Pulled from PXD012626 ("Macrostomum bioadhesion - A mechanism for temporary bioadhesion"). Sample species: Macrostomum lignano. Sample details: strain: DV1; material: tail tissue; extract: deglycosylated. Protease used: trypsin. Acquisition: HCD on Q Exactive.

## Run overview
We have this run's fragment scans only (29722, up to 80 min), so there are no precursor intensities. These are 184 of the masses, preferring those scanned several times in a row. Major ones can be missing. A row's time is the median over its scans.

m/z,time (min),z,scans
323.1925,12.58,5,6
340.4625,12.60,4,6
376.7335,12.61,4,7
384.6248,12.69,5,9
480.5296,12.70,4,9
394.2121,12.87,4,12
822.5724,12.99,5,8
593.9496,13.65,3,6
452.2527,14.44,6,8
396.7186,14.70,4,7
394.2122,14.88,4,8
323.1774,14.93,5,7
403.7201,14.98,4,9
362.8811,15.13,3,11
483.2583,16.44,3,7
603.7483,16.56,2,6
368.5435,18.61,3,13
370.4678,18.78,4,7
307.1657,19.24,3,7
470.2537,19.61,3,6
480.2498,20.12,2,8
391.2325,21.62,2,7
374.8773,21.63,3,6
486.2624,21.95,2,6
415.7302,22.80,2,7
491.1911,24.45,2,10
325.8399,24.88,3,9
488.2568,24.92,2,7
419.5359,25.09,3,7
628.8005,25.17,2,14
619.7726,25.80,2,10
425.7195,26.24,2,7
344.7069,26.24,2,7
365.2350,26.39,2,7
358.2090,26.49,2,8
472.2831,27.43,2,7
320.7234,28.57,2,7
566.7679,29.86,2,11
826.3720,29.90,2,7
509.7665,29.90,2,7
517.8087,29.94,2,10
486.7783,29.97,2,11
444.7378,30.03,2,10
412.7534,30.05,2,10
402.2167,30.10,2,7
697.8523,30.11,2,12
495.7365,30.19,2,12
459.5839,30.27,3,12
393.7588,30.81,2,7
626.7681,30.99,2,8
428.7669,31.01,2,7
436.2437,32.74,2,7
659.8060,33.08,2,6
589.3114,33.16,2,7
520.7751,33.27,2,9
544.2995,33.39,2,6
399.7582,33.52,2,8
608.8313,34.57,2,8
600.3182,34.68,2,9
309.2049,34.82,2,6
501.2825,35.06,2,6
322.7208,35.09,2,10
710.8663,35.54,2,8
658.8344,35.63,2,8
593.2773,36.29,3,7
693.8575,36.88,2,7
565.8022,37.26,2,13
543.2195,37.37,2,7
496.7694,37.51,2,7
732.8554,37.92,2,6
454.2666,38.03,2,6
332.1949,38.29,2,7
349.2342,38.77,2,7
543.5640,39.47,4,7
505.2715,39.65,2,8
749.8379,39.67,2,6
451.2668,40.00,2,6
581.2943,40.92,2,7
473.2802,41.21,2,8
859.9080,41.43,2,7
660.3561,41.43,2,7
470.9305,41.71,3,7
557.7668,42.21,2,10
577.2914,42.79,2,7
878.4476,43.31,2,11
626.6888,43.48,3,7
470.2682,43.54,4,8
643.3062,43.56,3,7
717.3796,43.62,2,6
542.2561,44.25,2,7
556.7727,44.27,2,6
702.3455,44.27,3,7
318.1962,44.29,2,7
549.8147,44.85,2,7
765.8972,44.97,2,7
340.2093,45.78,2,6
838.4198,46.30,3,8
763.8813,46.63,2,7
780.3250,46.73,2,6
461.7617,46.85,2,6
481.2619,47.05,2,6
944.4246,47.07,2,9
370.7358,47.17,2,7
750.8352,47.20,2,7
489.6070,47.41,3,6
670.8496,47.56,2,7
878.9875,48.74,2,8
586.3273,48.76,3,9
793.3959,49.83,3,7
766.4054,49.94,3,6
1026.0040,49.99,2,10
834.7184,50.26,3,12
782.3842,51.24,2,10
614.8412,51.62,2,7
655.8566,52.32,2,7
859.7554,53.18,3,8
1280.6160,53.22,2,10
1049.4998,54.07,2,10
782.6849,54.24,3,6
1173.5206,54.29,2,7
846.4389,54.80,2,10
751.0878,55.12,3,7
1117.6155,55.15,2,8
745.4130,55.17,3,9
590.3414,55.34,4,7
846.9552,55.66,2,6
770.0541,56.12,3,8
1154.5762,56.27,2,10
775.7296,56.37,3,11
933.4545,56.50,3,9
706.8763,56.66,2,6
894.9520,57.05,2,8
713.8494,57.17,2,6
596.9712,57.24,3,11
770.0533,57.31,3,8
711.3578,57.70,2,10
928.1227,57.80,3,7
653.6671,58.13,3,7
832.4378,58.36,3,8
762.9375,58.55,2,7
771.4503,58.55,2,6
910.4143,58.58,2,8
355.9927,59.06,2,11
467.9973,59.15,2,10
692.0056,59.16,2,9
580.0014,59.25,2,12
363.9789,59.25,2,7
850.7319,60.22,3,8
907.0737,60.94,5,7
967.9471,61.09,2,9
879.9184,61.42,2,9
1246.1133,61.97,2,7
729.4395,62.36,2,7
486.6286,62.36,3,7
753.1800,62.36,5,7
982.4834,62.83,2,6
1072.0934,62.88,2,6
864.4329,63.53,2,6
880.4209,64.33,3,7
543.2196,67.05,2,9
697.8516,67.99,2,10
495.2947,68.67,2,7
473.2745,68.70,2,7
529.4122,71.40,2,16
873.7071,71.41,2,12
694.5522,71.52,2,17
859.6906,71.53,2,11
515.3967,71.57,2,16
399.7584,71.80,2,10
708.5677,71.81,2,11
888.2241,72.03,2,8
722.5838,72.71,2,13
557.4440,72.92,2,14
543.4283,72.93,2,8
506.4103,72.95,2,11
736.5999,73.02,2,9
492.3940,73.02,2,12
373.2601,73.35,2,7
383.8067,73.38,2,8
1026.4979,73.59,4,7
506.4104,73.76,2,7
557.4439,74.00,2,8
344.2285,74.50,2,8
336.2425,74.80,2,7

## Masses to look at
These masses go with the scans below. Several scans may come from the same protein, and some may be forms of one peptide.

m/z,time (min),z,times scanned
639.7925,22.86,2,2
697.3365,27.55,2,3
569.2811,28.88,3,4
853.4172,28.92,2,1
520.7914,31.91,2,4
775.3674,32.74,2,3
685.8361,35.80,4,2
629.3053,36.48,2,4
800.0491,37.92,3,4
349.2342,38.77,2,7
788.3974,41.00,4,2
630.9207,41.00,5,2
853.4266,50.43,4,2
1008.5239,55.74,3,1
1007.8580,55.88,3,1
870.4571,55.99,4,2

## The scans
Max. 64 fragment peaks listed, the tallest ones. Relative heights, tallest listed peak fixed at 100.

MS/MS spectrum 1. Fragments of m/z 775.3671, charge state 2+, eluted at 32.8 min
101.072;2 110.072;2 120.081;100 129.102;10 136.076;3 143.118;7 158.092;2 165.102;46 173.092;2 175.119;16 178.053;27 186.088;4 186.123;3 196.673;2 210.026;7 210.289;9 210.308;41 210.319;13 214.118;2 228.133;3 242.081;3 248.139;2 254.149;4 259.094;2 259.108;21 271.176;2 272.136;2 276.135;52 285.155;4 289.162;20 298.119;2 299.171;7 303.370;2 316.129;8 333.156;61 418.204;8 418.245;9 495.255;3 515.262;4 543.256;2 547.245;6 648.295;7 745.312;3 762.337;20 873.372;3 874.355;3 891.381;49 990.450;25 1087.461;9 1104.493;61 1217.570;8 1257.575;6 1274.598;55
ID: FQGINVENTEENR
Conf.: 0.99
Peak annotations: 101.07 is imm(Q) | 120.08 is imm(F) | 158.09 is y(1)-NH3 | 175.12 is y(1) | 186.09 is int QG | 186.12 is int NV-CO | 214.12 is int NV | 228.13 is int IN | 248.14 is a(2) | 259.09 is int EE | 259.11 is b(2)-NH3 | 272.14 is y(2)-NH3 | 276.14 is b(2) | 285.16 is int GIN | 289.16 is y(2) | 299.17 is int QGI | 316.13 is b(3)-NH3 | 333.16 is b(3) | 418.20 is y(3) | 543.26 is b(5)-NH3 | 547.25 is y(4) | 648.30 is y(5) | 745.31 is y(6)-NH3 | 762.34 is y(6) | 873.37 is y(7)-H2O | 874.36 is y(7)-NH3 | 891.38 is y(7) | 990.45 is y(8) | 1087.46 is y(9)-NH3 | 1104.49 is y(9) | 1217.57 is y(10) | 1257.58 is y(11)-NH3 | 1274.60 is y(11)

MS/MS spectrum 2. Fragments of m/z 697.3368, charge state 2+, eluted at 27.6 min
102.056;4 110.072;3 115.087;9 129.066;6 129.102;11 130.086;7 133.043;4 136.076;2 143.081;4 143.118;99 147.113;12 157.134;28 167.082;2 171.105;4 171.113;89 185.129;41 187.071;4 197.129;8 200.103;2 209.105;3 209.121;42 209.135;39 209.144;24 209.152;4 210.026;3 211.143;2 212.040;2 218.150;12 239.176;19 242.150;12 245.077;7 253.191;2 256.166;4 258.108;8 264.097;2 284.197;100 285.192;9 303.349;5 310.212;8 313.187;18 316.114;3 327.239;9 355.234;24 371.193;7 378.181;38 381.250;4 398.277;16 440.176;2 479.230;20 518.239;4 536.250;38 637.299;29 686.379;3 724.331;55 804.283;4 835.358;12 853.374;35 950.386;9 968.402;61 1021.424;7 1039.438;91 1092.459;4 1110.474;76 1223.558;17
ID: GILAADESTGTC[+57.0215]AK
Conf.: 0.99
Peak annotations: 102.06 is imm(E) | 115.09 is int AA-CO | 129.10 is y(1)-H2O | 130.09 is y(1)-NH3 | 133.04 is imm(C(cam)) | 143.08 is int AA | 143.12 is a(2) | 147.11 is y(1) | 157.13 is int LA-CO | 171.11 is b(2) | 185.13 is int LA | 187.07 is int AD | 218.15 is y(2) | 245.08 is int DE | 256.17 is int LAA | 258.11 is int AAD | 284.20 is b(3) | 316.11 is int ADE | 327.24 is a(4) | 355.23 is b(4) | 371.19 is int LAAD | 378.18 is y(3) | 479.23 is y(4) | 518.24 is y(5)-H2O | 536.25 is y(5) | 637.30 is y(6) | 724.33 is y(7) | 835.36 is y(8)-H2O | 853.37 is y(8) | 950.39 is y(9)-H2O | 968.40 is y(9) | 1021.42 is y(10)-H2O | 1039.44 is y(10) | 1092.46 is y(11)-H2O | 1110.47 is y(11) | 1223.56 is y(12)

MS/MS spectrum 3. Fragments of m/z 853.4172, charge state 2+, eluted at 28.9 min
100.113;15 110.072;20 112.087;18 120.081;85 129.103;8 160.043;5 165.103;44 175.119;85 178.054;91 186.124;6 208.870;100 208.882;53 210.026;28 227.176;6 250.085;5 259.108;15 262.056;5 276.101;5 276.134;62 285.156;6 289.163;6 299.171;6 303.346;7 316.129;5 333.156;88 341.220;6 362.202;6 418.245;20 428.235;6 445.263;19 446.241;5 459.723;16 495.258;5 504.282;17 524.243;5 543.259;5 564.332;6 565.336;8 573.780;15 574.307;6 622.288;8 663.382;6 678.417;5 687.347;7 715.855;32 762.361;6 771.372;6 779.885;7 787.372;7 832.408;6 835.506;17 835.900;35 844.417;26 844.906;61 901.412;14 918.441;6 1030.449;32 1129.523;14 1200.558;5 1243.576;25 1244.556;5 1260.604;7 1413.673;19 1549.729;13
Relative to scan 1, the neutral mass is about 156.10 Da heavier. The peaks in common include scan 1's b(2), b(3) and y(1). Moved by the same mass: scan 1's y(2) to 445.26 (y(3) here), y(3) to 574.31 (y(4) here), y(6) to 918.44 (y(7) here), y(9) to 1260.60 (y(10) here).
ID: FQGINVENTEENRR
Conf.: 0.99
Peak annotations: 112.09 is imm(R-NH3) | 120.08 is imm(F) | 175.12 is y(1) | 259.11 is b(2)-NH3 | 276.13 is b(2) | 285.16 is int GIN | 299.17 is int QGI | 316.13 is b(3)-NH3 | 333.16 is b(3) | 418.25 is a(4) | 428.24 is b(4)-H2O | 445.26 is y(3) | 446.24 is b(4) | 459.72 is y(7)++ | 524.24 is y(8)++ | 543.26 is b(5)-NH3 | 573.78 is y(9)++ | 574.31 is y(4) | 622.29 is y(10)-NH3++ | 687.35 is y(11)++ | 715.86 is y(12)++ | 771.37 is b(7)-NH3 | 779.89 is y(13)++ | 787.37 is y(6)-NH3 | 844.42 is parent-H2O++ | 844.91 is parent-NH3++ | 901.41 is y(7)-NH3 | 918.44 is y(7) | 1030.45 is y(8)-NH3 | 1129.52 is y(9)-NH3 | 1244.56 is b(11)-NH3 | 1260.60 is y(10) | 1413.67 is y(12)-NH3

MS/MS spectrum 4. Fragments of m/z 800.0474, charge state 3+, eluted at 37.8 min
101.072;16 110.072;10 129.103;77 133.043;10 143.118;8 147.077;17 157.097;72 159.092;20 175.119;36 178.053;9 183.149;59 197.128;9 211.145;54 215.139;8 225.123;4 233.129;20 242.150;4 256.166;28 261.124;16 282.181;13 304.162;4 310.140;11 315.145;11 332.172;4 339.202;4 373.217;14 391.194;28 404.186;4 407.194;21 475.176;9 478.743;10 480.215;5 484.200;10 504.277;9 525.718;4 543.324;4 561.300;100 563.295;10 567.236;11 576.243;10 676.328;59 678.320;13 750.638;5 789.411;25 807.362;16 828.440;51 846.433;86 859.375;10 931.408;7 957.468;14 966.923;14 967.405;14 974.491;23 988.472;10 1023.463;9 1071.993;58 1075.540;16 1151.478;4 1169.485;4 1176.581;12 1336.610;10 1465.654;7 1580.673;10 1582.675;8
ID: GVVPLAGSHDEC[+57.0215]TTQGLDGLSER
Conf.: 0.99
Peak annotations: 101.07 is imm(Q) | 110.07 is imm(H) | 129.10 is a(2) | 133.04 is imm(C(cam)) | 157.10 is b(2) | 175.12 is y(1) | 183.15 is int PL-CO | 197.13 is int VP | 211.15 is int PL | 242.15 is int LAG | 256.17 is b(3) | 282.18 is int PLA | 304.16 is y(2) | 339.20 is int PLAG | 391.19 is y(3) | 478.74 is y(9)-H2O++ | 504.28 is y(4) | 561.30 is y(5) | 563.30 is int PLAGSH | 676.33 is y(6) | 789.41 is y(7) | 846.43 is y(8) | 859.38 is y(15)++ | 931.41 is y(17)++ | 957.47 is y(9)-NH3 | 966.92 is y(18)++ | 974.49 is y(9) | 1023.46 is y(19)++ | 1071.99 is y(20)++ | 1075.54 is y(10) | 1176.58 is y(11) | 1336.61 is y(12) | 1465.65 is y(13)

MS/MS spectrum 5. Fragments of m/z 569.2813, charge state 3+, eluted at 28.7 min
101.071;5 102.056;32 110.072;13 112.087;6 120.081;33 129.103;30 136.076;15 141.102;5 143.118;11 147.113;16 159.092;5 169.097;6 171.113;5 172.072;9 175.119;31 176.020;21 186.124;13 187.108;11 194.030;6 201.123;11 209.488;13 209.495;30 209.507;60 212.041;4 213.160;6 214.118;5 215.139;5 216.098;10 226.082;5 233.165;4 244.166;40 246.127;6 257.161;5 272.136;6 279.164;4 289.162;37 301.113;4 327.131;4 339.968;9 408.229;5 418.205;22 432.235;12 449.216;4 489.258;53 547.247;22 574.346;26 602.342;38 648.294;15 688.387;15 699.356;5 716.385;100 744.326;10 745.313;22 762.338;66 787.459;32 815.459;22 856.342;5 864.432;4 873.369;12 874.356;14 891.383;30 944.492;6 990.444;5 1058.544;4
Against scan 1, this peptide measures about 156.10 Da heavier. Shared peaks include scan 1's y(1), y(2), y(3), y(4), y(5), y(6), y(7) and y(8). Moved by the same mass: that scan's b(2) to 432.24 (b(3) here), b(3) to 489.26 (b(4) here).
ID: RFQGINVENTEENR
Conf.: 0.99
Peak annotations: 101.07 is imm(Q) | 102.06 is imm(E) | 112.09 is imm(R-NH3) | 120.08 is imm(F) | 143.12 is int GI-CO | 171.11 is int GI | 175.12 is y(1) | 186.12 is int NV-CO | 214.12 is int NV | 216.10 is int NT | 272.14 is y(2)-NH3 | 289.16 is y(2) | 408.23 is b(7)++ | 418.21 is y(3) | 432.24 is b(3) | 489.26 is b(4) | 547.25 is y(4) | 574.35 is a(5) | 602.34 is b(5) | 648.29 is y(5) | 688.39 is a(6) | 699.36 is b(6)-NH3 | 716.39 is b(6) | 744.33 is y(6)-H2O | 745.31 is y(6)-NH3 | 762.34 is y(6) | 787.46 is a(7) | 815.46 is b(7) | 873.37 is y(7)-H2O | 874.36 is y(7)-NH3 | 891.38 is y(7) | 944.49 is b(8) | 990.44 is y(8) | 1058.54 is b(9)

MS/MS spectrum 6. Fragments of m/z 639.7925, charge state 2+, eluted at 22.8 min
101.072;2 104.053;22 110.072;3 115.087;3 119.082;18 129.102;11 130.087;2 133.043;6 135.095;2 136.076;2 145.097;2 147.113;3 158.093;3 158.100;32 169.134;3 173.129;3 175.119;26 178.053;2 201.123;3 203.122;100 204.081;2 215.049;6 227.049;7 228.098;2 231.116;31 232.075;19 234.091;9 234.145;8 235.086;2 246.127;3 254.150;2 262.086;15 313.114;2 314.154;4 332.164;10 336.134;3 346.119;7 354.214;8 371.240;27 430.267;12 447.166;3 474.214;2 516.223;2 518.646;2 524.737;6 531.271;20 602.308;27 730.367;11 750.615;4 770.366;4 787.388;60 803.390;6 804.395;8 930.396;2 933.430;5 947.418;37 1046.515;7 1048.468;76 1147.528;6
ID: MVTC[+57.0215]GQAC[+57.0215]PVR
Conf.: 0.99
Peak annotations: 101.07 is imm(Q) | 104.05 is imm(M) | 133.04 is imm(C(cam)) | 158.09 is y(1)-NH3 | 173.13 is int VT-CO | 175.12 is y(1) | 201.12 is int VT | 203.12 is a(2) | 204.08 is int AC[+57.0215]-CO | 231.12 is b(2) | 232.08 is int AC[+57.0215] | 234.09 is int TC[+57.0215]-CO | 262.09 is int TC[+57.0215] | 314.15 is b(3)-H2O | 332.16 is b(3) | 346.12 is int C[+57.0215]GQ | 354.21 is y(3)-NH3 | 371.24 is y(3) | 447.17 is int TC[+57.0215]GQ | 474.21 is y(8)++ | 516.22 is y(9)-NH3++ | 524.74 is y(9)++ | 531.27 is y(4) | 602.31 is y(5) | 730.37 is y(6) | 770.37 is y(7)-NH3 | 787.39 is y(7) | 930.40 is y(8)-NH3 | 947.42 is y(8) | 1048.47 is y(9) | 1147.53 is y(10)

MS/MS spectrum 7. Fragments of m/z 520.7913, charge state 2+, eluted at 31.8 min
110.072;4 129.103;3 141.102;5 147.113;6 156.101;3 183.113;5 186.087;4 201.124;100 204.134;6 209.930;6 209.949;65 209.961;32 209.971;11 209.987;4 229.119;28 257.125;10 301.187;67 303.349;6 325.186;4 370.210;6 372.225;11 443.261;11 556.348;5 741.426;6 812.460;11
ID: DIANAIAAPGK
Conf.: 0.99
Peak annotations: 129.10 is y(1)-H2O | 147.11 is y(1) | 186.09 is int AN | 201.12 is a(2) | 204.13 is y(2) | 229.12 is b(2) | 257.13 is int ANA | 301.19 is y(3) | 370.21 is int IANA | 372.23 is y(4) | 443.26 is y(5) | 556.35 is y(6) | 741.43 is y(8) | 812.46 is y(9)

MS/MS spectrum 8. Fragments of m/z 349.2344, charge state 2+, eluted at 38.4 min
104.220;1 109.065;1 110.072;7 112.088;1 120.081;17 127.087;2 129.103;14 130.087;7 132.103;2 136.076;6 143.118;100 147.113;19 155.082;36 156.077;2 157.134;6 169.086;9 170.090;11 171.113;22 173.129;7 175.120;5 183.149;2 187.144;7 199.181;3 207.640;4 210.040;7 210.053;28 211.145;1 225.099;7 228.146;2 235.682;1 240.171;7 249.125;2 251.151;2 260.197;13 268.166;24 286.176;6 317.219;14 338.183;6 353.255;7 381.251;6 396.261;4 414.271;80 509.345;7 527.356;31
ID: GIIPGIK
Conf.: 0.95
Peak annotations: 127.09 is int PG-CO | 129.10 is y(1)-H2O | 130.09 is y(1)-NH3 | 143.12 is a(2) | 147.11 is y(1) | 155.08 is int PG | 171.11 is b(2) | 183.15 is int IP-CO | 207.64 is y(4)++ | 211.15 is int IP | 260.20 is y(2) | 268.17 is int IPG | 317.22 is y(3) | 353.26 is a(4) | 381.25 is b(4) | 396.26 is y(4)-H2O | 414.27 is y(4) | 527.36 is y(5)

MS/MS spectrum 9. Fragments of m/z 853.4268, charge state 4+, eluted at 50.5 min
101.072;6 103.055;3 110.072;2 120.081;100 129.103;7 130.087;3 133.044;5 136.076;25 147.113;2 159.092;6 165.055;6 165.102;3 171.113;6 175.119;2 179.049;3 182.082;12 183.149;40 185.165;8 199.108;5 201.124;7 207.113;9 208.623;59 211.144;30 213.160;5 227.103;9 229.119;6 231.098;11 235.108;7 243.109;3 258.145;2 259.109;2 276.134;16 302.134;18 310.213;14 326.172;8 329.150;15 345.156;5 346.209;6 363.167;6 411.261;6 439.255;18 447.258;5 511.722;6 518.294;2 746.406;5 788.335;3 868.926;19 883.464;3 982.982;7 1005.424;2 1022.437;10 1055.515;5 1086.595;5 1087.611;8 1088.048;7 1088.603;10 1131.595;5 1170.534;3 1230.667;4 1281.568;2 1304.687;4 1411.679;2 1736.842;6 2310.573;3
ID: YASIC[+57.0215]QQNGLVPIVEPEVLQDGDHDLATAQK selected as M+2
Conf.: 0.90
Peak annotations: 101.07 is imm(Q) | 110.07 is imm(H) | 129.10 is y(1)-H2O | 130.09 is y(1)-NH3 | 133.04 is imm(C(cam)) | 136.08 is imm(Y) | 147.11 is y(1) | 207.11 is a(2) | 235.11 is b(2) | 258.15 is y(2)-NH3 | 310.21 is int LVP | 326.17 is int VEP | 346.21 is y(3) | 439.26 is int PIVE | 447.26 is y(4) | 518.29 is y(5) | 746.41 is y(7) | 868.93 is y(16)++ | 883.46 is y(8) | 982.98 is y(18)++ | 1022.44 is b(9) | 1055.52 is y(10) | 1088.05 is y(20)++ | 1170.53 is y(11) | 1281.57 is y(12)-NH3 | 1411.68 is y(13) | 1736.84 is y(16)

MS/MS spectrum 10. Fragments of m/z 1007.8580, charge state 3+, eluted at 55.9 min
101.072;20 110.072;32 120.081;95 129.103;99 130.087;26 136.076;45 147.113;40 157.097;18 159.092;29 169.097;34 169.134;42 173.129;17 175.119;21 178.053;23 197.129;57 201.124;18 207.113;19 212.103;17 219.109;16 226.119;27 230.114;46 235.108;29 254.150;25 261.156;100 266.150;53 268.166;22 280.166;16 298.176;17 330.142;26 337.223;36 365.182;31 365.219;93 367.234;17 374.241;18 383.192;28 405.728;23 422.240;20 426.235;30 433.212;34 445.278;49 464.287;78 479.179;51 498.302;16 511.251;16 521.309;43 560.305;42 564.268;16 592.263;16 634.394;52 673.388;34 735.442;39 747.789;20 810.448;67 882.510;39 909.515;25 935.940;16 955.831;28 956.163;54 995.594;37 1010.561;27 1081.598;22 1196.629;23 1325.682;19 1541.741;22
ID: GVPPAVVGITFLSGGQSEEDATVHLDAINK
Conf.: 0.99
Peak annotations: 101.07 is imm(Q) | 110.07 is imm(H) | 120.08 is imm(F) | 129.10 is a(2) | 130.09 is y(1)-NH3 | 147.11 is y(1) | 157.10 is b(2) | 169.10 is int PA | 169.13 is int VP-CO | 173.13 is int LS-CO | 197.13 is int VP | 201.12 is int LS | 254.15 is b(3) | 261.16 is y(2) | 266.15 is int PPA | 268.17 is int PAV | 330.14 is int SGGQ | 365.22 is int VPPA | 367.23 is int PAVV | 374.24 is y(3) | 405.73 is y(7)++ | 422.24 is b(5) | 445.28 is y(4) | 464.29 is int PPAVV | 521.31 is b(6) | 560.31 is y(5) | 673.39 is y(6) | 810.45 is y(7) | 909.52 is y(8) | 935.94 is y(18)++ | 955.83 is y(28)+++ | 956.16 is y(28)+++ 13C | 1010.56 is y(9) | 1081.60 is y(10) | 1196.63 is y(11) | 1325.68 is y(12) | 1541.74 is y(14)

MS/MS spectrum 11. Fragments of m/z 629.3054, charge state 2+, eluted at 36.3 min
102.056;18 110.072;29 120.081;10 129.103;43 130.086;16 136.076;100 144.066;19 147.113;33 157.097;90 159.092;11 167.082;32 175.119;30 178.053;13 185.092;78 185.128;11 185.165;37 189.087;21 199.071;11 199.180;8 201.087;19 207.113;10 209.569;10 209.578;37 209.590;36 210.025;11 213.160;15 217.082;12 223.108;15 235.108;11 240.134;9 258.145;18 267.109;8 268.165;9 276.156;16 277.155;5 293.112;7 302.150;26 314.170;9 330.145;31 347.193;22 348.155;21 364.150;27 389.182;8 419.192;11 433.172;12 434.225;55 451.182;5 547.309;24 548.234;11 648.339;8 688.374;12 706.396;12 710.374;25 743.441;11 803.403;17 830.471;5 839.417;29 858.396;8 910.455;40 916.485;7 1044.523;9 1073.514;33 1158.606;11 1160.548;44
ID: PSYAEYLSAEK
Conf.: 0.99
Peak annotations: 102.06 is imm(E) | 129.10 is y(1)-H2O | 130.09 is y(1)-NH3 | 136.08 is imm(Y) | 147.11 is y(1) | 157.10 is a(2) | 167.08 is b(2)-H2O | 185.09 is b(2) | 201.09 is int AE | 207.11 is int YA-CO | 235.11 is int YA | 258.15 is y(2)-H2O | 276.16 is y(2) | 277.16 is int YL | 293.11 is int EY | 330.15 is b(3)-H2O | 347.19 is y(3) | 348.16 is b(3) | 364.15 is int YAE | 419.19 is b(4) | 434.23 is y(4) | 451.18 is int SYAE | 547.31 is y(5) | 548.23 is b(5) | 710.37 is y(6) | 839.42 is y(7) | 910.46 is y(8) | 1073.51 is y(9) | 1160.55 is y(10)

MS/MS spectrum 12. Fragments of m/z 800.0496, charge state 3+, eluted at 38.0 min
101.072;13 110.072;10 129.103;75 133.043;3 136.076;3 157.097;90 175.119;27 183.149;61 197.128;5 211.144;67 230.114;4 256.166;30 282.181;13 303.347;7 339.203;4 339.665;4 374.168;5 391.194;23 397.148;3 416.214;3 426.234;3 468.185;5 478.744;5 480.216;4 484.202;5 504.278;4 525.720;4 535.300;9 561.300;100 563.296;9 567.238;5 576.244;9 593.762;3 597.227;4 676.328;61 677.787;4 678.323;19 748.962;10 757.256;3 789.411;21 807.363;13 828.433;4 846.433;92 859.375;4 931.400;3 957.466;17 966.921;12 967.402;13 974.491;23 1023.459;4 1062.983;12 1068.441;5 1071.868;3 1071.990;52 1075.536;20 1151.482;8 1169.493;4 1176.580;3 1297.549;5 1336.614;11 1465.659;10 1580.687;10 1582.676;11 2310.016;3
Same precursor as scan 4 and at about the same time. Recurring here: scan 4's y(11), y(12), y(13), y(15)++, y(17)++, y(18)++, y(19)++ and y(20)++.
ID: GVVPLAGSHDEC[+57.0215]TTQGLDGLSER
Conf.: 0.99
Peak annotations: 101.07 is imm(Q) | 110.07 is imm(H) | 129.10 is a(2) | 133.04 is imm(C(cam)) | 157.10 is b(2) | 175.12 is y(1) | 183.15 is int PL-CO | 197.13 is int VP | 211.14 is int PL | 230.11 is int TQ | 256.17 is b(3) | 282.18 is int PLA | 339.20 is int PLAG | 374.17 is y(3)-NH3 | 391.19 is y(3) | 397.15 is int GSHD | 426.23 is int PLAGS | 478.74 is y(9)-H2O++ | 504.28 is y(4) | 561.30 is y(5) | 563.30 is int PLAGSH | 676.33 is y(6) | 789.41 is y(7) | 846.43 is y(8) | 859.38 is y(15)++ | 931.40 is y(17)++ | 957.47 is y(9)-NH3 | 966.92 is y(18)++ | 974.49 is y(9) | 1023.46 is y(19)++ | 1062.98 is y(20)-H2O++ | 1071.99 is y(20)++ | 1075.54 is y(10) | 1176.58 is y(11) | 1336.61 is y(12) | 1465.66 is y(13) | 1580.69 is y(14)

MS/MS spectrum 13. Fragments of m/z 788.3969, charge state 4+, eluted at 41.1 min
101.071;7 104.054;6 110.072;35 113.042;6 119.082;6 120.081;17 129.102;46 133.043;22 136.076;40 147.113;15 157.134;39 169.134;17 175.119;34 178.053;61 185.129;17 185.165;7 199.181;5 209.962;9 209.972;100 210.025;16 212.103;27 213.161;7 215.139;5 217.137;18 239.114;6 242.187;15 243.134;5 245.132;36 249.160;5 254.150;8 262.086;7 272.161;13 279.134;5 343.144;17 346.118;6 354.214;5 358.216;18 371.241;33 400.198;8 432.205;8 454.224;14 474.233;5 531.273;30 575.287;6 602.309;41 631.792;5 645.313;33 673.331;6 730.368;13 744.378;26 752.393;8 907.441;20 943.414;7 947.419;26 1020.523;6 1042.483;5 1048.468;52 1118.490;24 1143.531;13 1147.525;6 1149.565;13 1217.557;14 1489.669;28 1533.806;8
Relative to scan 6, this peptide measures about 1871.99 Da heavier. Shared peaks include scan 6's y(1), y(3), y(4), y(5), y(6), y(8), y(9) and y(10).
ID: ALADHHVYLEGTLLKPNMVTC[+57.0215]GQAC[+57.0215]PVR
Conf.: 0.99
Peak annotations: 101.07 is imm(Q) | 104.05 is imm(M) | 110.07 is imm(H) | 133.04 is imm(C(cam)) | 136.08 is imm(Y) | 157.13 is a(2) | 175.12 is y(1) | 185.13 is b(2) | 212.10 is int PN | 215.14 is int TL | 242.19 is int LK | 243.13 is int LE | 254.15 is int GTL-H2O | 262.09 is int TC[+57.0215] | 272.16 is int GTL | 343.14 is int PNM | 346.12 is int C[+57.0215]GQ | 354.21 is y(3)-NH3 | 371.24 is y(3) | 400.20 is int HVY | 454.22 is b(8)++ | 531.27 is y(4) | 575.29 is b(10)++ | 602.31 is y(5) | 645.31 is b(6) | 730.37 is y(6) | 744.38 is b(7) | 907.44 is b(8) | 947.42 is y(8) | 1020.52 is b(9) | 1048.47 is y(9) | 1147.53 is y(10) | 1149.57 is b(10) | 1489.67 is y(13) | 1533.81 is b(14)

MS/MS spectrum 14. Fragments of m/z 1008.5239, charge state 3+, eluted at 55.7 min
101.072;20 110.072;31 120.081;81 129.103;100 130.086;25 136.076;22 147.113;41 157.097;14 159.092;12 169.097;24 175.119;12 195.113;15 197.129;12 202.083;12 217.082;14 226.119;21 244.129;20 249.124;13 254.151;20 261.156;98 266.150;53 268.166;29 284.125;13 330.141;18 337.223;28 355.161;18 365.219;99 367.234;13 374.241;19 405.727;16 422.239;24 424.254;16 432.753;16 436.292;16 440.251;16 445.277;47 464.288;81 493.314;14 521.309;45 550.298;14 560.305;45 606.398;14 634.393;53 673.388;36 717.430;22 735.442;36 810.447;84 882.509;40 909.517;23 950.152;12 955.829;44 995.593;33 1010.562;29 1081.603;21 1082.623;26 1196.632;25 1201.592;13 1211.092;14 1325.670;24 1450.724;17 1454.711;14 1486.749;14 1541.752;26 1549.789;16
ID: GVPPAVVGITFLSGGQSEEDATVHLDAINK selected as M+2
Conf.: 0.99
Peak annotations: 101.07 is imm(Q) | 110.07 is imm(H) | 120.08 is imm(F) | 129.10 is a(2) | 130.09 is y(1)-NH3 | 147.11 is y(1) | 157.10 is b(2) | 169.10 is int PA | 195.11 is int PP | 197.13 is int VP | 202.08 is int SGG | 217.08 is int SE | 244.13 is y(2)-NH3 | 249.12 is int TF | 254.15 is b(3) | 261.16 is y(2) | 266.15 is int PPA | 268.17 is int PAV | 330.14 is int SGGQ | 365.22 is int VPPA | 367.23 is int PAVV | 374.24 is y(3) | 405.73 is y(7)++ | 422.24 is b(5) | 424.25 is int PAVVG | 445.28 is y(4) | 464.29 is int PPAVV | 493.31 is a(6) | 521.31 is b(6) | 560.31 is y(5) | 673.39 is y(6) | 810.45 is y(7) | 909.52 is y(8) | 955.83 is y(28)+++ | 1010.56 is y(9) | 1081.60 is y(10) | 1196.63 is y(11) | 1201.59 is y(23)++ | 1325.67 is y(12) | 1454.71 is y(13) | 1541.75 is y(14)

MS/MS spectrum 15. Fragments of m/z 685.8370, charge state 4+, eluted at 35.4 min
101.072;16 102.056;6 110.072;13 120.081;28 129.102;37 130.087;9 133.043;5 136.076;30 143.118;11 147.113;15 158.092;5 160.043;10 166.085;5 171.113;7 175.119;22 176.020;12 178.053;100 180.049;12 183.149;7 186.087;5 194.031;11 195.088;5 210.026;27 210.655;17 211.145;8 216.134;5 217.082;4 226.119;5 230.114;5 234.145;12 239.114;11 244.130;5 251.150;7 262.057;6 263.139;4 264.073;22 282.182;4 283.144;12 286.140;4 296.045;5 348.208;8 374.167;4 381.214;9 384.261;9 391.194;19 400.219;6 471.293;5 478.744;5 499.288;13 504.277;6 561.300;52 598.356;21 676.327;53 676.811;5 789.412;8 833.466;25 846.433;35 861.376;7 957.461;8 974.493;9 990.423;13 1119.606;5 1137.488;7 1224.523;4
Against scan 12, this peptide measures about 342.19 Da heavier. The peaks in common include scan 12's y(1), y(3), y(4), y(5), y(6), y(7), y(8) and y(9). Moved by the same mass: scan 12's b(2) to 499.29 (b(5) here), b(3) to 598.36 (b(6) here).
ID: VDKGVVPLAGSHDEC[+57.0215]TTQGLDGLSER
Conf.: 0.90
Peak annotations: 101.07 is imm(Q) | 102.06 is imm(E) | 110.07 is imm(H) | 133.04 is imm(C(cam)) | 158.09 is y(1)-NH3 | 175.12 is y(1) | 244.13 is y(4)-NH3++ | 282.18 is int PLA | 286.14 is int GLD | 348.21 is b(7)++ | 374.17 is y(3)-NH3 | 384.26 is int KGVV | 391.19 is y(3) | 400.22 is b(4) | 471.29 is a(5) | 478.74 is y(9)-H2O++ | 499.29 is b(5) | 504.28 is y(4) | 561.30 is y(5) | 598.36 is b(6) | 676.33 is y(6) | 789.41 is y(7) | 846.43 is y(8) | 957.46 is y(9)-NH3 | 974.49 is y(9)

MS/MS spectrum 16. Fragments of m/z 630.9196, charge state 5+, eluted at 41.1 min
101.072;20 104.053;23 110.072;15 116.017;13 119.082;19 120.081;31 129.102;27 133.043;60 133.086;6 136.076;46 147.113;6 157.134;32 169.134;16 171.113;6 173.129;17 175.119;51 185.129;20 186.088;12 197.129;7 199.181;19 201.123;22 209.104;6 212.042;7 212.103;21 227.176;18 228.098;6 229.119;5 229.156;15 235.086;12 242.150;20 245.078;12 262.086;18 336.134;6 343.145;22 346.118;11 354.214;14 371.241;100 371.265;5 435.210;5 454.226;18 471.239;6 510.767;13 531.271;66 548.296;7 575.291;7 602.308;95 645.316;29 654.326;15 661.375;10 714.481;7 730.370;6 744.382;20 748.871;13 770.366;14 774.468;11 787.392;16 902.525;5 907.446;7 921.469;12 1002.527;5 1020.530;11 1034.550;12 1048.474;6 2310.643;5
The same neutral mass as scan 13, at another charge and at about the same time. Recurring here: scan 13's b(9), b(10)++, y(1), y(3), y(4), y(5), y(6) and y(9).
ID: ALADHHVYLEGTLLKPNMVTC[+57.0215]GQAC[+57.0215]PVR
Conf.: 0.99
Peak annotations: 101.07 is imm(Q) | 104.05 is imm(M) | 110.07 is imm(H) | 133.04 is imm(C(cam)) | 136.08 is imm(Y) | 157.13 is a(2) | 169.13 is int PV-CO | 173.13 is int VT-CO | 175.12 is y(1) | 185.13 is b(2) | 186.09 is int GQ | 197.13 is int PV | 199.18 is int LL-CO | 201.12 is int VT | 212.10 is int PN | 227.18 is int LL | 262.09 is int TC[+57.0215] | 343.15 is int PNM | 346.12 is int C[+57.0215]GQ | 354.21 is y(3)-NH3 | 371.24 is y(3) | 454.23 is b(8)++ | 471.24 is int KPNM | 510.77 is b(9)++ | 531.27 is y(4) | 575.29 is b(10)++ | 602.31 is y(5) | 645.32 is b(6) | 654.33 is b(12)++ | 730.37 is y(6) | 744.38 is b(7) | 770.37 is y(7)-NH3 | 787.39 is y(7) | 907.45 is b(8) | 1002.53 is b(18)++ | 1020.53 is b(9) | 1048.47 is y(9)

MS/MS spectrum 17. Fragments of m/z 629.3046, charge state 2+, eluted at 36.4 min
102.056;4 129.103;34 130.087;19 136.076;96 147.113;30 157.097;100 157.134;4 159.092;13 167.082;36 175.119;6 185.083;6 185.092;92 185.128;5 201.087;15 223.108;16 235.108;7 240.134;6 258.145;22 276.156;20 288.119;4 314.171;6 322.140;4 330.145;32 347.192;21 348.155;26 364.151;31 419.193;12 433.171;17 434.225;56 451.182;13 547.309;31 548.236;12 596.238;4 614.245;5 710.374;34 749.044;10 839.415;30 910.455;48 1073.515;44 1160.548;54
The same precursor as scan 11 and at about the same time. Recurring here: that scan's y(3), y(4), y(5), y(6), y(7), y(8), y(9) and y(10).
ID: PSYAEYLSAEK
Conf.: 0.99
Peak annotations: 102.06 is imm(E) | 129.10 is y(1)-H2O | 130.09 is y(1)-NH3 | 136.08 is imm(Y) | 147.11 is y(1) | 157.10 is a(2) | 167.08 is b(2)-H2O | 185.09 is b(2) | 201.09 is int AE | 235.11 is int YA | 258.15 is y(2)-H2O | 276.16 is y(2) | 288.12 is int SAE | 322.14 is int SYA | 330.15 is b(3)-H2O | 347.19 is y(3) | 348.16 is b(3) | 364.15 is int YAE | 419.19 is b(4) | 434.23 is y(4) | 451.18 is int SYAE | 547.31 is y(5) | 548.24 is b(5) | 710.37 is y(6) | 839.42 is y(7) | 910.46 is y(8) | 1073.52 is y(9) | 1160.55 is y(10)

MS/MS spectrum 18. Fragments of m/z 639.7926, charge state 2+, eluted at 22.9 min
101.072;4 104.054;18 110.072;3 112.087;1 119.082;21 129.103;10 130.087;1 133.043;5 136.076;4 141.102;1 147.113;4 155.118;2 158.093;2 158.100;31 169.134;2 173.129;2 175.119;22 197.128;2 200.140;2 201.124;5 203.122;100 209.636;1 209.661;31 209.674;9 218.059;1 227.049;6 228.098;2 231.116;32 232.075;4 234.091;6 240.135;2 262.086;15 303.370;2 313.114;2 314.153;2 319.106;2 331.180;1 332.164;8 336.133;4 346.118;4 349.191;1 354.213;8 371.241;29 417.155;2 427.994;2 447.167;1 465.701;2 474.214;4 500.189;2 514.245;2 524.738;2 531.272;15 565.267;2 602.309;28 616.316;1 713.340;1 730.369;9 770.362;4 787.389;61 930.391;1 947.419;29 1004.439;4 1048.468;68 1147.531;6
Same precursor as scan 6 and at about the same time. Recurring here: scan 6's y(5), y(6), y(7), y(8), y(8)++, y(9), y(9)++ and y(10).
ID: MVTC[+57.0215]GQAC[+57.0215]PVR
Conf.: 0.99
Peak annotations: 101.07 is imm(Q) | 104.05 is imm(M) | 112.09 is imm(R-NH3) | 133.04 is imm(C(cam)) | 158.09 is y(1)-NH3 | 169.13 is int PV-CO | 173.13 is int VT-CO | 175.12 is y(1) | 197.13 is int PV | 201.12 is int VT | 203.12 is a(2) | 218.06 is int C[+57.0215]G | 231.12 is b(2) | 232.08 is int AC[+57.0215] | 234.09 is int TC[+57.0215]-CO | 262.09 is int TC[+57.0215] | 314.15 is b(3)-H2O | 319.11 is int TC[+57.0215]G | 332.16 is b(3) | 346.12 is int C[+57.0215]GQ | 354.21 is y(3)-NH3 | 371.24 is y(3) | 417.16 is int C[+57.0215]GQA | 447.17 is int TC[+57.0215]GQ | 465.70 is y(8)-NH3++ | 474.21 is y(8)++ | 514.25 is y(4)-NH3 | 524.74 is y(9)++ | 531.27 is y(4) | 565.27 is y(10)-H2O++ | 602.31 is y(5) | 713.34 is y(6)-NH3 | 730.37 is y(6) | 770.36 is y(7)-NH3 | 787.39 is y(7) | 930.39 is y(8)-NH3 | 947.42 is y(8) | 1048.47 is y(9) | 1147.53 is y(10)

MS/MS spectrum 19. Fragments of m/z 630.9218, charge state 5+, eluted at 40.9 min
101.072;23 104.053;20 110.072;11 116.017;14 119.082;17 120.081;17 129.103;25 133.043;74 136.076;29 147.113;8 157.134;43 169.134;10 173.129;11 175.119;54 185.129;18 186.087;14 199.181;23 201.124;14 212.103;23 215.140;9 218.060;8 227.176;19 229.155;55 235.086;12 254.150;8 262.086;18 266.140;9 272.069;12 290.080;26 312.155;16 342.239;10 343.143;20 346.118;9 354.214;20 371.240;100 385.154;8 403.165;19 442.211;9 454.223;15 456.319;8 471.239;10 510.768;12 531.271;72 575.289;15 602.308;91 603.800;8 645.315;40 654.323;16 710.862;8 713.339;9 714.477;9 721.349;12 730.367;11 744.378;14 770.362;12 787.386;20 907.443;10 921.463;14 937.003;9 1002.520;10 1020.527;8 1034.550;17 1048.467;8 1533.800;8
The same precursor as scan 16 and at about the same time. Recurring here: that scan's b(18)++, y(1), y(3), y(4), y(5), y(6), y(7) and y(9).
ID: ALADHHVYLEGTLLKPNMVTC[+57.0215]GQAC[+57.0215]PVR
Conf.: 0.99
Peak annotations: 101.07 is imm(Q) | 104.05 is imm(M) | 110.07 is imm(H) | 133.04 is imm(C(cam)) | 136.08 is imm(Y) | 157.13 is a(2) | 173.13 is int VT-CO | 175.12 is y(1) | 185.13 is b(2) | 186.09 is int GQ | 199.18 is int LL-CO | 201.12 is int VT | 212.10 is int PN | 215.14 is int TL | 218.06 is int C[+57.0215]G | 227.18 is int LL | 262.09 is int TC[+57.0215] | 266.14 is y(4)++ | 343.14 is int PNM | 346.12 is int C[+57.0215]GQ | 354.21 is y(3)-NH3 | 371.24 is y(3) | 442.21 is int PNMV | 454.22 is b(8)++ | 456.32 is int TLLK | 471.24 is int KPNM | 510.77 is b(9)++ | 531.27 is y(4) | 575.29 is b(10)++ | 602.31 is y(5) | 603.80 is b(11)++ | 645.32 is b(6) | 654.32 is b(12)++ | 710.86 is b(13)++ | 713.34 is y(6)-NH3 | 730.37 is y(6) | 744.38 is b(7) | 770.36 is y(7)-NH3 | 787.39 is y(7) | 907.44 is b(8) | 937.00 is b(17)++ | 1002.52 is b(18)++ | 1020.53 is b(9) | 1048.47 is y(9) | 1533.80 is b(14)

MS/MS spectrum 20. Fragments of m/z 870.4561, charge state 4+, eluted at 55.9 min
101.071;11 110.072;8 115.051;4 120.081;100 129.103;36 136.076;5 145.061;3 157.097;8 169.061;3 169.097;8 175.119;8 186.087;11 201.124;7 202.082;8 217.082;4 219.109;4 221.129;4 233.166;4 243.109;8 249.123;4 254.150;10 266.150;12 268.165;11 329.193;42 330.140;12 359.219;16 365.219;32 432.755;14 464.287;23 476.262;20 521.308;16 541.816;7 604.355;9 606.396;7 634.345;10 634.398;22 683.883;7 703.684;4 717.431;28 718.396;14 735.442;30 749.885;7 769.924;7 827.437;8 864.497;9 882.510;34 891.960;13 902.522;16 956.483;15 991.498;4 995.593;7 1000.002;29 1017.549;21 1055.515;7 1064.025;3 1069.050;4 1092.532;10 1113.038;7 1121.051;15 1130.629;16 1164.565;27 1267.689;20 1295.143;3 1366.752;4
Compared with scan 10, the neutral mass is about 457.24 Da heavier. Recurring here: that scan's b(2), b(3) and b(6). Shifted by that mass: that scan's y(1) to 604.36 (y(5) here), y(2) to 718.40 (y(6) here), y(4) to 902.52 (y(8) here), y(5) to 1017.55 (y(9) here), y(6) to 1130.63 (y(10) here).
ID: GVPPAVVGITFLSGGQSEEDATVHLDAINKFPGR
Conf.: 0.99
Peak annotations: 101.07 is imm(Q) | 110.07 is imm(H) | 115.05 is int GG | 120.08 is imm(F) | 129.10 is a(2) | 145.06 is int SG | 157.10 is b(2) | 169.10 is int PA | 175.12 is y(1) | 186.09 is int GQ | 201.12 is int LS | 202.08 is int SGG | 217.08 is int SE | 221.13 is int TF-CO | 243.11 is int GGQ | 249.12 is int TF | 254.15 is b(3) | 266.15 is int PPA | 268.17 is int PAV | 329.19 is y(3) | 330.14 is int SGGQ | 365.22 is int VPPA | 464.29 is int PPAVV | 476.26 is y(4) | 521.31 is b(6) | 604.36 is y(5) | 634.35 is y(11)++ | 683.88 is y(12)++ | 718.40 is y(6) | 769.92 is y(14)++ | 827.44 is y(15)++ | 891.96 is y(16)++ | 902.52 is y(8) | 956.48 is y(17)++ | 1000.00 is y(18)++ | 1017.55 is y(9) | 1055.52 is y(19)-NH3++ | 1064.03 is y(19)++ | 1092.53 is y(20)++ | 1121.05 is y(21)++ | 1130.63 is y(10) | 1164.57 is y(22)++ | 1267.69 is y(11) | 1366.75 is y(12)

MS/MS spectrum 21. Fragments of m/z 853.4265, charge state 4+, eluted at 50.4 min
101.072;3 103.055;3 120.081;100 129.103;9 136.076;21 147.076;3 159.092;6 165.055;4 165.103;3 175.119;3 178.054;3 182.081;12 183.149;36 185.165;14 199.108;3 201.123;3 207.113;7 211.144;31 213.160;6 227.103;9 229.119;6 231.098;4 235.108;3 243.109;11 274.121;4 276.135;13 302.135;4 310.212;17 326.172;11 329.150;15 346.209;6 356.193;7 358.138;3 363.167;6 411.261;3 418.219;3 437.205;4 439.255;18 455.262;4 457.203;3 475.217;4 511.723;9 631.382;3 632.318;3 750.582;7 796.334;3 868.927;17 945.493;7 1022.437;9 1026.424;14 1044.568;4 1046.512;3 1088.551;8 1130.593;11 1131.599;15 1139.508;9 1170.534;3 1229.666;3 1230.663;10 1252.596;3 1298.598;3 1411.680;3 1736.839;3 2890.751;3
ID: YASIC[+57.0215]QQNGLVPIVEPEVLQDGDHDLATAQK selected as M+2
Conf.: 0.90
Peak annotations: 101.07 is imm(Q) | 129.10 is y(1)-H2O | 136.08 is imm(Y) | 207.11 is a(2) | 235.11 is b(2) | 346.21 is y(3) | 631.38 is y(6) | 868.93 is y(16)++ | 1022.44 is b(9) | 1170.53 is y(11) | 1298.60 is y(12) | 1411.68 is y(13) | 1736.84 is y(16)

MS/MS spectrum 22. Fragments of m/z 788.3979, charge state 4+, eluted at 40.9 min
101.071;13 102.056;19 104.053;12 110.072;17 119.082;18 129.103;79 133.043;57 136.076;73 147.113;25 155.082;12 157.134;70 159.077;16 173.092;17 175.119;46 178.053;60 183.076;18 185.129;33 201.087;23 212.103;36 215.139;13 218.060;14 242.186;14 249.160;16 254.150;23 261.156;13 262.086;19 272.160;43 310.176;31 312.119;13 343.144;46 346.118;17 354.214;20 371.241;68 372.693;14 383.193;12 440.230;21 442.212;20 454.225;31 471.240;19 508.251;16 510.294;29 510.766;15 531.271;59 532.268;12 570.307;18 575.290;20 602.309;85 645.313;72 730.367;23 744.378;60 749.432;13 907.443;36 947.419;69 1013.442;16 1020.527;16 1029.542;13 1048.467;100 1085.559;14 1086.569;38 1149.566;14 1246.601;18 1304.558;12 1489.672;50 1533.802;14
Same neutral mass as scan 16, at another charge and at about the same time. The peaks in common include that scan's b(9)++, b(10)++, y(1), y(3), y(4), y(5), y(6) and y(9).
ID: ALADHHVYLEGTLLKPNMVTC[+57.0215]GQAC[+57.0215]PVR
Conf.: 0.99
Peak annotations: 101.07 is imm(Q) | 102.06 is imm(E) | 104.05 is imm(M) | 110.07 is imm(H) | 133.04 is imm(C(cam)) | 136.08 is imm(Y) | 157.13 is a(2) | 159.08 is int GT | 175.12 is y(1) | 185.13 is b(2) | 212.10 is int PN | 215.14 is int TL | 218.06 is int C[+57.0215]G | 242.19 is int LK | 254.15 is int GTL-H2O | 262.09 is int TC[+57.0215] | 272.16 is int GTL | 343.14 is int PNM | 346.12 is int C[+57.0215]GQ | 354.21 is y(3)-NH3 | 371.24 is y(3) | 372.69 is b(7)++ | 442.21 is int PNMV | 454.23 is b(8)++ | 471.24 is int KPNM | 508.25 is b(5) | 510.77 is b(9)++ | 531.27 is y(4) | 575.29 is b(10)++ | 602.31 is y(5) | 645.31 is b(6) | 730.37 is y(6) | 744.38 is b(7) | 907.44 is b(8) | 947.42 is y(8) | 1020.53 is b(9) | 1048.47 is y(9) | 1149.57 is b(10) | 1489.67 is y(13) | 1533.80 is b(14)

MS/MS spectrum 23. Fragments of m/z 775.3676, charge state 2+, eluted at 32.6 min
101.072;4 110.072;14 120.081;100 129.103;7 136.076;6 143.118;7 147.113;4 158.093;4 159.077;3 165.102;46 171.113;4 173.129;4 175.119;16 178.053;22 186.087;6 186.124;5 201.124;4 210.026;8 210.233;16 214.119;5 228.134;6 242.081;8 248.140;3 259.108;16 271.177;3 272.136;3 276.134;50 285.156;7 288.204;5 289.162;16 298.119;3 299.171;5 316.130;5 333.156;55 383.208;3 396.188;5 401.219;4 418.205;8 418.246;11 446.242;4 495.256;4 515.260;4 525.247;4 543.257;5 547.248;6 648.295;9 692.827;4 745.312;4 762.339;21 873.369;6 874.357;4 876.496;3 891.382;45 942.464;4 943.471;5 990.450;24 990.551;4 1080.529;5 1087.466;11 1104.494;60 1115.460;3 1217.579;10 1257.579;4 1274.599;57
Same precursor as scan 1 and at about the same time. The peaks in common include that scan's y(4), y(5), y(6), y(7), y(8), y(9), y(10) and y(11).
ID: FQGINVENTEENR
Conf.: 0.99
Peak annotations: 101.07 is imm(Q) | 120.08 is imm(F) | 143.12 is int GI-CO | 158.09 is y(1)-NH3 | 171.11 is int GI | 175.12 is y(1) | 186.09 is int QG | 186.12 is int NV-CO | 214.12 is int NV | 228.13 is int IN | 248.14 is a(2) | 259.11 is b(2)-NH3 | 272.14 is y(2)-NH3 | 276.13 is b(2) | 285.16 is int GIN | 289.16 is y(2) | 299.17 is int QGI | 316.13 is b(3)-NH3 | 333.16 is b(3) | 418.21 is y(3) | 418.25 is a(4) | 446.24 is b(4) | 543.26 is b(5)-NH3 | 547.25 is y(4) | 648.30 is y(5) | 692.83 is y(12)-H2O++ | 745.31 is y(6)-NH3 | 762.34 is y(6) | 873.37 is y(7)-H2O | 874.36 is y(7)-NH3 | 891.38 is y(7) | 990.45 is y(8) | 1087.47 is y(9)-NH3 | 1104.49 is y(9) | 1217.58 is y(10) | 1257.58 is y(11)-NH3 | 1274.60 is y(11)

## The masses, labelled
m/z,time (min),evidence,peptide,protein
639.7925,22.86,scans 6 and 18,MVTC[+57.0215]GQAC[+57.0215]PVR,Fructose-bisphosphate aldolase (A0A1I8GQU2)
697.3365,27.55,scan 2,GILAADESTGTC[+57.0215]AK,Fructose-bisphosphate aldolase (A0A1I8GQU2)
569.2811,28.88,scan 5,RFQGINVENTEENR,Fructose-bisphosphate aldolase (A0A1I8GQU2)
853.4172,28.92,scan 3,FQGINVENTEENRR,Fructose-bisphosphate aldolase (A0A1I8GQU2)
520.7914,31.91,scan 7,DIANAIAAPGK,Fructose-bisphosphate aldolase (A0A1I8GQU2)
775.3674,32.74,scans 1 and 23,FQGINVENTEENR,Fructose-bisphosphate aldolase (A0A1I8GQU2)
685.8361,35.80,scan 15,VDKGVVPLAGSHDEC[+57.0215]TTQGLDGLSER,Fructose-bisphosphate aldolase (A0A1I8GQU2)
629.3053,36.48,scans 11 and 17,PSYAEYLSAEK,Fructose-bisphosphate aldolase (A0A1I8GQU2)
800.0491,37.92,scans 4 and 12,GVVPLAGSHDEC[+57.0215]TTQGLDGLSER,Fructose-bisphosphate aldolase (A0A1I8GQU2)
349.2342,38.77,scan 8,GIIPGIK,Fructose-bisphosphate aldolase (A0A1I8GQU2)
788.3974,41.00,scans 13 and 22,ALADHHVYLEGTLLKPNMVTC[+57.0215]GQAC[+57.0215]PVR,Fructose-bisphosphate aldolase (A0A1I8GQU2)
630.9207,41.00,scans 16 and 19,ALADHHVYLEGTLLKPNMVTC[+57.0215]GQAC[+57.0215]PVR,Fructose-bisphosphate aldolase (A0A1I8GQU2)
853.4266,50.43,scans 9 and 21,YASIC[+57.0215]QQNGLVPIVEPEVLQDGDHDLATAQK selected as M+2,Fructose-bisphosphate aldolase (A0A1I8GQU2)
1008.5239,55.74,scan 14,GVPPAVVGITFLSGGQSEEDATVHLDAINK selected as M+2,Fructose-bisphosphate aldolase (A0A1I8GQU2)
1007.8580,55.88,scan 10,GVPPAVVGITFLSGGQSEEDATVHLDAINK,Fructose-bisphosphate aldolase (A0A1I8GQU2)
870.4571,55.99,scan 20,GVPPAVVGITFLSGGQSEEDATVHLDAINKFPGR,Fructose-bisphosphate aldolase (A0A1I8GQU2)

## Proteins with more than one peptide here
- Scans 1, 2, 3, 4, 5, 6, 7, 8, 9, 10, 11, 12, 13, 14, 15, 16, 17, 18, 19, 20, 21, 22 and 23: 14 peptides of Fructose-bisphosphate aldolase (A0A1I8GQU2). These scans cover residues 2-12, 18-57, 102-134, 174-204, 216-243 and 260-293 of its 363 residues.